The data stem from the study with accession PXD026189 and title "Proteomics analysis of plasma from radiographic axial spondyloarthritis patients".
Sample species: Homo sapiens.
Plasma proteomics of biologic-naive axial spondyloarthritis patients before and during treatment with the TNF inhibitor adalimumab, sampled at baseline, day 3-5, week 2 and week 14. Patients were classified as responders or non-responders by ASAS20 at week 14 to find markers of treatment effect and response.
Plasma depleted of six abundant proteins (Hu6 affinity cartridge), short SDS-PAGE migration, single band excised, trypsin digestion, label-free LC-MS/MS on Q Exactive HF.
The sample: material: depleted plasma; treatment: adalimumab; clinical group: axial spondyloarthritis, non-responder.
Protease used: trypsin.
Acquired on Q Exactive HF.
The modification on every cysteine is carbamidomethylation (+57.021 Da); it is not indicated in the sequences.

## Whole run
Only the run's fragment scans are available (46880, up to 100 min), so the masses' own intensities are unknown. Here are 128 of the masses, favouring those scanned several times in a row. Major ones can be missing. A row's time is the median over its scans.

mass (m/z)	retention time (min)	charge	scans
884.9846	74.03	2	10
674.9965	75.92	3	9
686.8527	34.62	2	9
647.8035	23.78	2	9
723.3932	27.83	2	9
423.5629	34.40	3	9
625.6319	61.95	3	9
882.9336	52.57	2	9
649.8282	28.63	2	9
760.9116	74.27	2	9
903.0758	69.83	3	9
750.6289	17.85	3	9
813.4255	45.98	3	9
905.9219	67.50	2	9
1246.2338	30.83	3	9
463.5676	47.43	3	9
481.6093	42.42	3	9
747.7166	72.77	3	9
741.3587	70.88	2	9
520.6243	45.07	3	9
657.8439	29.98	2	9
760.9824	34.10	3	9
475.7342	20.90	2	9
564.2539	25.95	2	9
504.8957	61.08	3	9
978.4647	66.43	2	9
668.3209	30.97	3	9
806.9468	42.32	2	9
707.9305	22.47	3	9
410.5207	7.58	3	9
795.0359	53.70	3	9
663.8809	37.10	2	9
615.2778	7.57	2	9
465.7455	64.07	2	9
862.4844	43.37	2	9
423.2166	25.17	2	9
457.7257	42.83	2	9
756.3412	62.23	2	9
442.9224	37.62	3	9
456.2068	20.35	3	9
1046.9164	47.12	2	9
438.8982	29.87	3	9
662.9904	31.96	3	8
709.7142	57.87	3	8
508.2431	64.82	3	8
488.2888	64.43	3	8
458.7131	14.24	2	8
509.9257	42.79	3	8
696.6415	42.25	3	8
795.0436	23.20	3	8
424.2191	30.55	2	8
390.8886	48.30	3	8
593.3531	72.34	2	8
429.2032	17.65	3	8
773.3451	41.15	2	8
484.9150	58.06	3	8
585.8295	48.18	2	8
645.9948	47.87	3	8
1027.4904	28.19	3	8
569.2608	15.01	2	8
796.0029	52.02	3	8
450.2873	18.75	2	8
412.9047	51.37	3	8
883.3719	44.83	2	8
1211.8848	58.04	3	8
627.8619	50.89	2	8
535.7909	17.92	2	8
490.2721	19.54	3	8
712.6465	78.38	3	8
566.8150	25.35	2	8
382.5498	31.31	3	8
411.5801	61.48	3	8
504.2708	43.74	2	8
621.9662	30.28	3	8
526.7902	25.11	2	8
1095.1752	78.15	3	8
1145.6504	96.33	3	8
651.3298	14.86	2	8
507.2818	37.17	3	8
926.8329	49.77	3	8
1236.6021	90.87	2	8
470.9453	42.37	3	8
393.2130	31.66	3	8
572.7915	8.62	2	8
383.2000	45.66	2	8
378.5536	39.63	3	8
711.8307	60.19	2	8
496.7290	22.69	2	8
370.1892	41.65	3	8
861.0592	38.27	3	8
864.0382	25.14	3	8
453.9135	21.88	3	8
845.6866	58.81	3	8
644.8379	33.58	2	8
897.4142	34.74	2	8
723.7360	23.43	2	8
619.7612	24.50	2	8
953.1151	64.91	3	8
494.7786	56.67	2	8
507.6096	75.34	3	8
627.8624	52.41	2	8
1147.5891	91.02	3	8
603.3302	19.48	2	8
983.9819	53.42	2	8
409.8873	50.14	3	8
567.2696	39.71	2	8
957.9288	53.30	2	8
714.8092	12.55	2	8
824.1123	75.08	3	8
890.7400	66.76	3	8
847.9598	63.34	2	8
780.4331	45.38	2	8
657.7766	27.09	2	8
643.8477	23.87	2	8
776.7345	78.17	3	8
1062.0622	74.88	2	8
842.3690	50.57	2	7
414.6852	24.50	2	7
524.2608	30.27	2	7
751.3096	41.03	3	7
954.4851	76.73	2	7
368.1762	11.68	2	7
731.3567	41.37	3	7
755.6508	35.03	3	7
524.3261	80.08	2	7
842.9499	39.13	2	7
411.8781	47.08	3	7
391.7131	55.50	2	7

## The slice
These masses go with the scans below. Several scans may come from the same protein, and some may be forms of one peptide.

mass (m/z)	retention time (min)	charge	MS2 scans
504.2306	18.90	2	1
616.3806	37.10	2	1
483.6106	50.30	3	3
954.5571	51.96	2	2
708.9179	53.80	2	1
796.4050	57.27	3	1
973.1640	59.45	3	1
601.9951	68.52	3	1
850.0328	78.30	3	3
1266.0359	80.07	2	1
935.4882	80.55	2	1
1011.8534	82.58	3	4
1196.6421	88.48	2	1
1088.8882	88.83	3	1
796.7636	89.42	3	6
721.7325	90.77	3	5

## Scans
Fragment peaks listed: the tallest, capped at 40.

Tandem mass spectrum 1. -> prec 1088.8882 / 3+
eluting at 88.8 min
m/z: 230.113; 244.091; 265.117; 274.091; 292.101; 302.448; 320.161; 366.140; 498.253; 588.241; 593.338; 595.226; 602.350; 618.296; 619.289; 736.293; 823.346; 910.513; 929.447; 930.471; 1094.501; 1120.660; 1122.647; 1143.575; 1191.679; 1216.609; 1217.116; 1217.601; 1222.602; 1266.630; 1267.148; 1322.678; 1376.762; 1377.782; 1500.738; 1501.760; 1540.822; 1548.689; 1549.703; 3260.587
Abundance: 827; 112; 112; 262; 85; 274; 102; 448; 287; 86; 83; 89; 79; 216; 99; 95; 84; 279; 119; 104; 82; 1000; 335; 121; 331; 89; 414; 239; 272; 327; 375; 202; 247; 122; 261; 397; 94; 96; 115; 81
Fragment matches: 618.296 y9^2+, 1500.738 b13
Peptide matches:
1. DM[Oxidation]FGSQPPLELIRLWIDYGFWYDRTK via the M+2 peak	35%
2. DMFGSQPPLELIRLW[Oxidation]IDYGFWYDRTK via the M+2 peak	15%
3. something else	50%

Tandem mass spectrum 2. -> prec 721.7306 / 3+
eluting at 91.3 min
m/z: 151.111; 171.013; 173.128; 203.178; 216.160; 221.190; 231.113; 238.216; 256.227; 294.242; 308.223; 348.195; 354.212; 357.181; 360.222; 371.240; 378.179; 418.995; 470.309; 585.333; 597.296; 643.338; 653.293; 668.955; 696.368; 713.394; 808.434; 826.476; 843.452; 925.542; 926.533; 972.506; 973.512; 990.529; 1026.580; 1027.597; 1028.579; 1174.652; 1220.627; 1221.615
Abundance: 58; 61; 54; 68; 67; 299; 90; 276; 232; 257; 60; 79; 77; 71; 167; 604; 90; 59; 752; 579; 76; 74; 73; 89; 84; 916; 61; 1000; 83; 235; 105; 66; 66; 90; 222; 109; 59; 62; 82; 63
Fragment matches: 371.240 y3 +PVR, 470.309 y4 +V, 585.333 y5 +D, 713.394 y6 +Q, 826.476 y7 +L, 925.542 y8 +V, 1026.580 y9 +T, 643.338 b6, 843.452 b8 +SL, 990.529 b9 +F, 354.212 y3-17, 696.368 y6-17, 348.195 y6-18^2+, 972.506 b9-18, 1220.627 b11-18, 1221.615 b11-17, 973.512 b9-18 isotope
Peptide matches:
1. VSNQTLSLFFTVLQDVPVR	99%

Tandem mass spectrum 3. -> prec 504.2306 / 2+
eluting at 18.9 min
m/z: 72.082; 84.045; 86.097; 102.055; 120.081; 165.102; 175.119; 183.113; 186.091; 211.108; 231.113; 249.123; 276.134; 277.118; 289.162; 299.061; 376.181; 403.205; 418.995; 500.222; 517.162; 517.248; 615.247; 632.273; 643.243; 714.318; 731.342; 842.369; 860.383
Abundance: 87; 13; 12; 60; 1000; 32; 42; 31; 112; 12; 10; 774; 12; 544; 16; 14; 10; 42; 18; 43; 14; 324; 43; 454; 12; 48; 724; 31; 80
Fragment matches: 175.119 y1 +R, 289.162 y2 +N, 403.205 y3 +N, 517.248 y4 +N, 632.273 y5 +D, 731.342 y6 +V, 860.383 y7 +Q[Deamidated], 277.118 b2 +FQ[Deamidated], 500.222 y4-17, 615.247 y5-17, 714.318 y6-17, 842.369 y7-18, 249.123 a2, 72.082 immonium V, 120.081 immonium F
Peptide matches:
1. FQ[Deamidated]VDNNNR	99%

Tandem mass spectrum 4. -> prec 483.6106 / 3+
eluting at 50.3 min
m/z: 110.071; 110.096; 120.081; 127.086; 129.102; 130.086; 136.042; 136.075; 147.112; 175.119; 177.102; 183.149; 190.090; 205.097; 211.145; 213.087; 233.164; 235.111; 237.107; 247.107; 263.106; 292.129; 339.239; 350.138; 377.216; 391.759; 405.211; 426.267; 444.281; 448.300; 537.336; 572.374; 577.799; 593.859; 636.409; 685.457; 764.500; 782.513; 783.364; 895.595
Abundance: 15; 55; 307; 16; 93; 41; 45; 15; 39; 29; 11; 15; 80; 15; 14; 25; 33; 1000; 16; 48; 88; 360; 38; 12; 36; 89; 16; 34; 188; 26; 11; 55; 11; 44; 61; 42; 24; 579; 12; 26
Fragment matches: 147.112 y1 +K, 444.281 y4 +PTV, 572.374 y5 +K, 685.457 y6 +L, 782.513 y7 +P, 391.759 y7^2+, 895.595 y8 +I, 448.300 y8^2+, 593.859 y11^2+ +SGF, 263.106 b2 +M[Dioxidation]V, 350.138 b3 +S, 129.102 y1-18, 130.086 y1-17, 426.267 y4-18, 764.500 y7-18, 136.042 a1, 235.111 a2, 177.102 int(GF-28), 183.149 int(IP-28), 205.097 int(GF), 211.145 int(IP), 292.129 int(SGF), 339.239 int(PLK), 405.211 int(SGFI), 537.336 int(PLKPT), 636.409 int(PLKPTV), 120.081 immonium F
Peptide matches:
1. M[Dioxidation]VSGFIPLKPTVK	90%

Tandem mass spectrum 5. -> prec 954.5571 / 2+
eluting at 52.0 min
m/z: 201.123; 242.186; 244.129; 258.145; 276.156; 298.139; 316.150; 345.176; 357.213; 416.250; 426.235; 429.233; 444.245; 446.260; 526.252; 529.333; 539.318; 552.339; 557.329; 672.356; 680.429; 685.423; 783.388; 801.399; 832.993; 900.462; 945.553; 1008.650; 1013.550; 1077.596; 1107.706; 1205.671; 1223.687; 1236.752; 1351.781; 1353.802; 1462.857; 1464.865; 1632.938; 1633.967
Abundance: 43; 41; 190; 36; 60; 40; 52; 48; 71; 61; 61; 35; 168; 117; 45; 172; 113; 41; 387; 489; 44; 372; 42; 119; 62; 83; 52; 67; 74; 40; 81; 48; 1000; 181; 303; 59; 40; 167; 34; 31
Fragment matches: 276.156 y2 +EK, 446.260 y4 +GL, 672.356 y6 +PE, 801.399 y7 +E, 900.462 y8 +V, 1013.550 y9 +L, 1223.687 y11 +PL, 1351.781 y12 +K, 1464.865 y13 +I, 832.993 y15^2+ +TV, 244.129 b2 +KD, 345.176 b3 +T, 444.245 b4 +V, 557.329 b5 +I, 685.423 b6 +K, 1008.650 b9 +PLL, 1107.706 b10 +V, 1236.752 b11 +E, 1462.857 b13 +PE, 258.145 y2-18, 429.233 y4-17, 783.388 y7-18, 1205.671 y11-18, 426.235 b4-18, 539.318 b5-18, 416.250 a4, 529.333 a5, 945.553 p-18^2+, 201.123 int(TV), 242.186 int(IK), 298.139 int(DTV-18), 316.150 int(DTV), 526.252 int(PEGLE), 552.339 int(PLLVE)
Peptide matches:
1. KDTVIKPLLVEPEGLEK	99%

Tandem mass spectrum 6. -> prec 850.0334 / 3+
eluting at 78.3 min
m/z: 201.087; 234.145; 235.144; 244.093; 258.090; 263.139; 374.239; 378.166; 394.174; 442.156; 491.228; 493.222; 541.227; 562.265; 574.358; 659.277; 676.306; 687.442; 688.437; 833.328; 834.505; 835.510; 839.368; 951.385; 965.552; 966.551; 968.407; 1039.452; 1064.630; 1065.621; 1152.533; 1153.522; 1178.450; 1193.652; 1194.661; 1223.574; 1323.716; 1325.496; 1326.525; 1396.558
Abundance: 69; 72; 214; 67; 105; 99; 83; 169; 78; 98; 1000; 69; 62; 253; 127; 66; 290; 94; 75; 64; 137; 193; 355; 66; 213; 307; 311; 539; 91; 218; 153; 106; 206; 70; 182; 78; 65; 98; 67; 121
Fragment matches: 234.145 y2 +SK, 394.174 y3 +C, 491.228 y4 +P, 562.265 y5 +A, 676.306 y6 +N, 839.368 y7 +Y, 968.407 y8 +E, 1039.452 y9 +A, 1152.533 y10 +I, 1223.574 y11 +A, 263.139 b2 +VY, 378.166 b3 +D, 541.227 b4 +Y, 833.328 b6 +YE, 1178.450 b9 +TDE, 1396.558 b11 +FA, 659.277 y6-17, 951.385 y8-17, 235.144 a2, 201.087 int(AE), 258.090 int(PC), 442.156 int(YDY)
Peptide matches:
1. VYDYYETDEFAIAEYNAPCSK	99%

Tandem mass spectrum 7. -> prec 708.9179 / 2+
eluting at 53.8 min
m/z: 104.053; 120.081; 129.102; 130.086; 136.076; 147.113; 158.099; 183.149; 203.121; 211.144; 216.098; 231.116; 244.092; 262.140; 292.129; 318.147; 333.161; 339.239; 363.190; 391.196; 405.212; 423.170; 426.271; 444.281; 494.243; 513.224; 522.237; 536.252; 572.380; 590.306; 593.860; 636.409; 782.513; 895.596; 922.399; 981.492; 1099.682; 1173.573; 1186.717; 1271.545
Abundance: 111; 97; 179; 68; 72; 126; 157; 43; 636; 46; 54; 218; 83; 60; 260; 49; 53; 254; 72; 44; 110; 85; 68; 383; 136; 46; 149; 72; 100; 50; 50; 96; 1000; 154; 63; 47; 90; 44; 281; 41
Against scan 4, this peptide measures about 31.99 Da lighter. Recurring here: scan 4's y1, y4, y5, y7, y8 and y11^2+. Shifted by that mass: scan 4's b2 to 231.116, b3 to 318.147.
Fragment matches: 147.113 y1 +K, 444.281 y4 +PTV, 572.380 y5 +K, 782.513 y7 +PL, 895.596 y8 +I, 1099.682 y10 +GF, 1186.717 y11 +S, 593.860 y11^2+, 231.116 b2 +MV, 318.147 b3 +S, 522.237 b5 +GF, 129.102 y1-18, 130.086 y1-17, 426.271 y4-18, 203.121 a2, 494.243 a5, 183.149 int(IP-28), 211.144 int(IP), 292.129 int(SGF), 339.239 int(PLK), 391.196 int(VSGF), 405.212 int(SGFI), 636.409 int(PLKPTV), 104.053 immonium M, 120.081 immonium F
Peptide matches:
1. MVSGFIPLKPTVK	99%

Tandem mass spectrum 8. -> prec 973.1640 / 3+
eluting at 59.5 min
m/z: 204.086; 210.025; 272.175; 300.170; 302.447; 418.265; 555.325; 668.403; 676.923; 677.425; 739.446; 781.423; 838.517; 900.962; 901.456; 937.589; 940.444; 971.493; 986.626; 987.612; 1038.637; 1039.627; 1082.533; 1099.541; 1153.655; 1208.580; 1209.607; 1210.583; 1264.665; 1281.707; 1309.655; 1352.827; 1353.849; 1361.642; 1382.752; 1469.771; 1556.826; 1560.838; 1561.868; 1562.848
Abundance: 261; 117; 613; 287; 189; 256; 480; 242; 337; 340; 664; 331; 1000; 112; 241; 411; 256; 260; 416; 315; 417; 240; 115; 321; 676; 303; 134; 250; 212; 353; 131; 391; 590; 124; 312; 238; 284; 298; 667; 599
Fragment matches: 418.265 y4, 555.325 y5 +H, 668.403 y6 +L, 739.446 y7 +A, 838.517 y8 +V, 937.589 y9 +V, 1038.637 y10 +T, 1153.655 y11 +D, 1281.707 y12 +Q, 1382.752 y13 +T, 1469.771 y14 +S, 1556.826 y15 +S, 300.170 b2 +WI, 971.493 b8, 1099.541 b9 +Q, 1264.665 y12-17, 900.962 y18-17^2+, 1082.533 b9-17, 272.175 a2, 901.456 y18-17^2+ isotope
Peptide matches:
1. WITKQ[Deamidated]QNAQGGFSSTQDTVVALHALSK via the M+1 peak	30%
2. WITKQ[Deamidated]QNAQ[Deamidated]GGFSSTQDTVVALHALSK	20%
3. WITKQQ[Deamidated]NAQ[Deamidated]GGFSSTQDTVVALHALSK	20%
4. WITKQQN[Deamidated]AQ[Deamidated]GGFSSTQDTVVALHALSK	10%
5. something else	20%

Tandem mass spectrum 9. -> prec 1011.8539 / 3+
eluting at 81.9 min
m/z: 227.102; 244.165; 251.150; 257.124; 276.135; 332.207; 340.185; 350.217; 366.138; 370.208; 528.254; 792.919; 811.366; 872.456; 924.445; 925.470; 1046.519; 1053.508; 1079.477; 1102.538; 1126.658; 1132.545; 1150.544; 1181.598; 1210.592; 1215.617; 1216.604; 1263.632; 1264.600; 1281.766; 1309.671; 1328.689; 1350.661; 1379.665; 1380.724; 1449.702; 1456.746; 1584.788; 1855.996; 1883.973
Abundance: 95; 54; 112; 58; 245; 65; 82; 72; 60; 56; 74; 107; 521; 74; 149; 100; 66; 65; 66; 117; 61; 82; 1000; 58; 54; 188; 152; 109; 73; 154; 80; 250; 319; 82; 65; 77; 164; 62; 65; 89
Fragment matches: 528.254 y4, 811.366 y7 +PGE, 924.445 y8 +L, 1053.508 y9 +E, 1150.544 y10 +P, 1263.632 y11 +L, 1350.661 y12 +S, 1449.702 y13 +V, 276.135 b2 +FQ, 1102.538 b9, 1215.617 b10 +L, 1328.689 b11 +L, 1456.746 b12 +Q, 1584.788 b13 +Q, 792.919 b13^2+, 1883.973 b16 +VSL, 1132.545 y10-18, 1855.996 a16, 227.102 int(PE), 257.124 int(QQ), 340.185 int(LPE), 370.208 int(LQQ)
Peptide matches:
1. FQVDNNN[Deamidated]RLLLQQVSLPELPGEYSMK	35%
2. FQVDN[Deamidated]NNRLLLQQVSLPELPGEYSMK	35%
3. FQVDNN[Deamidated]NRLLLQQVSLPELPGEYSMK	25%

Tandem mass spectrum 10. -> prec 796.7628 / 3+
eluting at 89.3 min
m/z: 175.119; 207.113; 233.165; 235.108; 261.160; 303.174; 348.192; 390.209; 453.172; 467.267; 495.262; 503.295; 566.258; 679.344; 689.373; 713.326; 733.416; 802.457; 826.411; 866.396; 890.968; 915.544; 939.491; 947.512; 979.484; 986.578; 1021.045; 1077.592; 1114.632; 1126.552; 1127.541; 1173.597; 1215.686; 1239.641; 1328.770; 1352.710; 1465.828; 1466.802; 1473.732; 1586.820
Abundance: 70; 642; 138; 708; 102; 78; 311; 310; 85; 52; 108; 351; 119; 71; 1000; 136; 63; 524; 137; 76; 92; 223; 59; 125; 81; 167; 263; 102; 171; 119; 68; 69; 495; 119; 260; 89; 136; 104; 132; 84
Fragment matches: 175.119 y1 +R, 303.174 y2 +Q, 390.209 y3 +S, 503.295 y4 +L, 689.373 y5 +W, 802.457 y6 +I, 915.544 y7 +L, 986.578 y8 +A, 1114.632 y9 +Q, 1215.686 y10 +T, 1328.770 y11 +I, 1465.828 y12 +H, 733.416 y12^2+, 890.968 y15^2+ +DEA, 947.512 y16^2+ +I, 1021.045 y17^2+ +F, 1077.592 y18^2+ +I, 235.108 b2 +AY, 348.192 b3 +I, 495.262 b4 +F, 1173.597 b10, 1473.732 b13 +TQA, 1586.820 b14 +L, 207.113 a2, 467.267 a4, 233.165 int(IF-28), 261.160 int(IF), 453.172 int(DEAH)
Peptide matches:
1. AYIFIDEAHITQALIWLSQR	99%

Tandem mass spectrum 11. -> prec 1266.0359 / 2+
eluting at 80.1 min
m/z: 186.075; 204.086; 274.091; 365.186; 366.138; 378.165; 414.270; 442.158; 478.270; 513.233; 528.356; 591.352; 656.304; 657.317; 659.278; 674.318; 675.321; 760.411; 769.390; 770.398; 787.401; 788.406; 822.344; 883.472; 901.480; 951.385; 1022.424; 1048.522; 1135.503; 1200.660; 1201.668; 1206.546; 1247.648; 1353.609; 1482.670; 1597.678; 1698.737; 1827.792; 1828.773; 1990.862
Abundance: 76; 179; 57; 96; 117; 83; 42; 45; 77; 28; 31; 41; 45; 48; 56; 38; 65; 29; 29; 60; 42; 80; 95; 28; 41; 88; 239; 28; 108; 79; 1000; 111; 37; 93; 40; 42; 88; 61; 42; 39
Compared with scan 6, this peptide measures about 17.02 Da lighter. Shared peaks include scan 6's b3. Moved by the same mass: that scan's y6 to 659.278, y7 to 822.344, y8 to 951.385, y9 to 1022.424, y10 to 1135.503.
Fragment matches: 659.278 y6, 822.344 y7 +Y, 951.385 y8 +E, 1022.424 y9 +A, 1135.503 y10 +I, 1206.546 y11 +A, 1353.609 y12 +F, 1482.670 y13 +E, 1597.678 y14 +D, 1698.737 y15 +T, 1827.792 y16 +E, 378.165 b3 +VYD, 442.158 int(YDY)
Peptide matches:
1. VYDYYETDEFAIAEYN[Ammonia-loss]APCSK	70%
2. something else	30%

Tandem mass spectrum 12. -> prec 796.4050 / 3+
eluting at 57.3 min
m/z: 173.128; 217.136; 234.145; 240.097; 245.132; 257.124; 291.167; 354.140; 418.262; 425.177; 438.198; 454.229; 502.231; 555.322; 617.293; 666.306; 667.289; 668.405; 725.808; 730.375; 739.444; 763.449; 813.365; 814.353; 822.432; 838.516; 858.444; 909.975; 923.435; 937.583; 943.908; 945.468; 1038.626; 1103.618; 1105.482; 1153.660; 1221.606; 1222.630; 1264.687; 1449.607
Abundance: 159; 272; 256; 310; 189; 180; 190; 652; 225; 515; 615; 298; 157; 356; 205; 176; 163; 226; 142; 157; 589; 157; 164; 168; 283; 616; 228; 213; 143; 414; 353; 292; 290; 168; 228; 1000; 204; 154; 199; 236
Fragment matches: 234.145 y2 +SK, 418.262 y4 +AL, 555.322 y5 +H, 668.405 y6 +L, 739.444 y7 +A, 838.516 y8 +V, 937.583 y9 +V, 1038.626 y10 +T, 1153.660 y11 +D, 257.124 b2 +QQ, 1264.687 y12-17, 240.097 b2-17, 354.140 b3-17, 425.177 b4-17, 666.306 b7-18, 667.289 b7-17, 813.365 b8-18, 814.353 b8-17
Peptide matches:
1. QQNAQGGFSSTQDTVVALHALSK	90%
Looks chimeric with: MLADAPPQDPSCCSGALYYGSK (3+, m/z 796.68): 245.132 b2, 291.167 y3, 454.229 y4, 502.231 b5, 617.293 y5, 730.375 y6, 945.468 y9, 1449.607 y13

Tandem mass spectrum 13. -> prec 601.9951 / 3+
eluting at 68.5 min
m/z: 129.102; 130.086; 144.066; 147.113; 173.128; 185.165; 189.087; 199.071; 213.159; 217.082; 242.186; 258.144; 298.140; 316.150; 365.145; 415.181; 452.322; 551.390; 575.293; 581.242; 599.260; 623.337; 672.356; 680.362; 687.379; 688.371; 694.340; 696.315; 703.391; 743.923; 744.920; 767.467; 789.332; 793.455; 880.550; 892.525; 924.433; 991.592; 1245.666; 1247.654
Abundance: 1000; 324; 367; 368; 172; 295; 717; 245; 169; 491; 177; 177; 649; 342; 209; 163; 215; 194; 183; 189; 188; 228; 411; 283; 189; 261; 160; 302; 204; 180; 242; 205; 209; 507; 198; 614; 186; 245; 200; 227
Fragment matches: 147.113 y1 +K, 672.356 y6, 924.433 y8 +VE[Cation:Al], 1247.654 y11 +PLL, 688.371 y12^2+ +K, 744.920 y13^2+ +I, 217.082 b2 +DT, 316.150 b3 +V, 767.467 b7, 880.550 b8 +L, 129.102 y1-18, 130.086 y1-17, 258.144 y2-18, 199.071 b2-18, 298.140 b3-18, 189.087 a2, 185.165 int(VI-28), 213.159 int(VI), 242.186 int(IK), 452.322 int(IKPL)
Peptide matches:
1. DTVIKPLLVEPEGLEK plus an aluminium ion in place of three protons (+23.958 Da), site not determined	90%

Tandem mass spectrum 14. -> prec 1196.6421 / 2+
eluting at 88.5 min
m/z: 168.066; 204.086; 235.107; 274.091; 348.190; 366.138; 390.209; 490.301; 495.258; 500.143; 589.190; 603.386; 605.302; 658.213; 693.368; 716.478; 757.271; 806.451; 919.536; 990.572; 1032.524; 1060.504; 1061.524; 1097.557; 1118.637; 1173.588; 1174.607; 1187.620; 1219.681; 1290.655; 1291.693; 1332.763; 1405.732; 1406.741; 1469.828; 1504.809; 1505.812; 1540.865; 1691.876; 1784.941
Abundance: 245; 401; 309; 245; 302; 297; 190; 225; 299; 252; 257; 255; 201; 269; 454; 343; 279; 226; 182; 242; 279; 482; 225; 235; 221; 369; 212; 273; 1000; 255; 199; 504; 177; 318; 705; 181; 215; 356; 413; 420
Against scan 10, the neutral mass is about 4.00 Da heavier. The peaks in common include scan 10's b2, b3, b4, b10 and y3. Shifted by that mass: that scan's y5 to 693.368, y6 to 806.451, y7 to 919.536, y8 to 990.572, y9 to 1118.637.
Fragment matches: 390.209 y3 +SQR, 693.368 y5 +W[Trp->Kynurenin]L, 806.451 y6 +I, 919.536 y7 +L, 990.572 y8 +A, 1118.637 y9 +Q, 1219.681 y10 +T, 1332.763 y11 +I, 1469.828 y12 +H, 1540.865 y13 +A, 1784.941 y15 +DE, 235.107 b2 +AY, 348.190 b3 +I, 495.258 b4 +F, 1060.504 b9, 1173.588 b10 +I, 1187.620 p-18^2+
Peptide matches:
1. AYIFIDEAHITQALIW[Trp->Kynurenin]LSQR	90%

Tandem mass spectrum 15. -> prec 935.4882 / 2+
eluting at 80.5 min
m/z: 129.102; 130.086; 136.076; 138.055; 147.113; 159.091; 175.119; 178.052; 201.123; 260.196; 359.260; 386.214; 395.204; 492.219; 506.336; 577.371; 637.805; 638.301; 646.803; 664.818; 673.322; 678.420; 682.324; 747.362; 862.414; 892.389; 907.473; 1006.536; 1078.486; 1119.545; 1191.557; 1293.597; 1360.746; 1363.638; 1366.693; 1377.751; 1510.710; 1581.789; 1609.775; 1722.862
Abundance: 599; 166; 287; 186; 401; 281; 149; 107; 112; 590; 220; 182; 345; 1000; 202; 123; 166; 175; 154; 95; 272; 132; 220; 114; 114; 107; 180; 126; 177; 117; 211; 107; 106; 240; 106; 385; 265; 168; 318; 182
Fragment matches: 147.113 y1 +K, 260.196 y2 +L, 359.260 y3 +V, 506.336 y4 +F, 577.371 y5 +A, 678.420 y6 +T, 1377.751 y12, 492.219 b4, 892.389 b8, 1191.557 b10 +WL, 646.803 b11^2+ +T, 1363.638 b12 +A, 682.324 b12^2+, 1510.710 b13 +F, 1609.775 b14 +V, 1722.862 b15 +L, 129.102 y1-18, 130.086 y1-17, 637.805 b11-18^2+, 673.322 b12-18^2+, 1581.789 a14, 136.076 immonium Y, 159.091 immonium W, 638.301 b11-18^2+ isotope
Peptide matches:
1. YGRN[Deamidated]QGNTWLTAFVLK via the M+1 peak	85%
2. something else	15%

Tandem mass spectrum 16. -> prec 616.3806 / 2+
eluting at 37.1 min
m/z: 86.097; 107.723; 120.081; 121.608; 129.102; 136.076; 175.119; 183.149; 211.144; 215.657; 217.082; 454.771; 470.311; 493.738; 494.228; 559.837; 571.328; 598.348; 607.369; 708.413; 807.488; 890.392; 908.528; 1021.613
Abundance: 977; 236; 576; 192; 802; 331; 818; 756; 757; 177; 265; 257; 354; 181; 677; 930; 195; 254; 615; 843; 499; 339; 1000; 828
Fragment matches: 175.119 y1 +R, 470.311 y4 +PVV, 607.369 y5 +H, 708.413 y6 +T, 807.488 y7 +V, 908.528 y8 +T, 454.771 y8^2+, 1021.613 y9 +L, 559.837 y10^2+ +P, 211.144 b2 +IP, 183.149 a2, 86.097 immonium L/I
Peptide matches:
1. IPLTVTHPVVR	99%

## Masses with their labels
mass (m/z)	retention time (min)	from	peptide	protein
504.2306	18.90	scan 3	FQ[Deamidated]VDNNNR	A2M
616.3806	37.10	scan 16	IPLTVTHPVVR	A2M
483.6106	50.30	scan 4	M[Dioxidation]VSGFIPLKPTVK	A2M (or a close relative)
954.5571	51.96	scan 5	KDTVIKPLLVEPEGLEK	A2M
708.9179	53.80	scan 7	MVSGFIPLKPTVK	A2M (or a close relative)
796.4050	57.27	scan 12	QQNAQGGFSSTQDTVVALHALSK	A2M
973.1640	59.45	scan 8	WITKQ[Deamidated]QNAQGGFSSTQDTVVALHALSK via the M+1 peak (only a guess)	A2M, if the peptide is right
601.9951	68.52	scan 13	DTVIKPLLVEPEGLEK, carrying an aluminium ion in place of three protons (+23.958 Da) at an undetermined site	A2M
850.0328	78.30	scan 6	VYDYYETDEFAIAEYNAPCSK	A2M
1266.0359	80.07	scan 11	VYDYYETDEFAIAEYN[Ammonia-loss]APCSK (uncertain)	A2M, if the peptide is right
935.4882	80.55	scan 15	YGRN[Deamidated]QGNTWLTAFVLK via the M+1 peak	A2M (or a close relative)
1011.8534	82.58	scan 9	FQVDNNN[Deamidated]RLLLQQVSLPELPGEYSMK (site uncertain)	A2M
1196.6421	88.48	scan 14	AYIFIDEAHITQALIW[Trp->Kynurenin]LSQR	A2M
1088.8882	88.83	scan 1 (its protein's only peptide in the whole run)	DM[Oxidation]FGSQPPLELIRLWIDYGFWYDRTK via the M+2 peak (only a guess)	DNAH2, if the peptide is right (rests on one peptide)
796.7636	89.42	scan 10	AYIFIDEAHITQALIWLSQR	A2M
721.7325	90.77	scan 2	VSNQTLSLFFTVLQDVPVR	A2M

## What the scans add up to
- Scans 2, 3, 4, 5, 6, 7, 9, 10, 12, 13, 14, 15 and 16: 11 peptides of Alpha-2-macroglobulin (A2M, P01023). These scans cover residues 896-912, 1032-1047, 1054-1073, 1112-1122, 1241-1263, 1290-1315, 1385-1397, 1422-1440 and 1449-1469 of its 1474 residues. 2 of the peptides could also come from a close relative. Scans 8 and 11 may belong here too.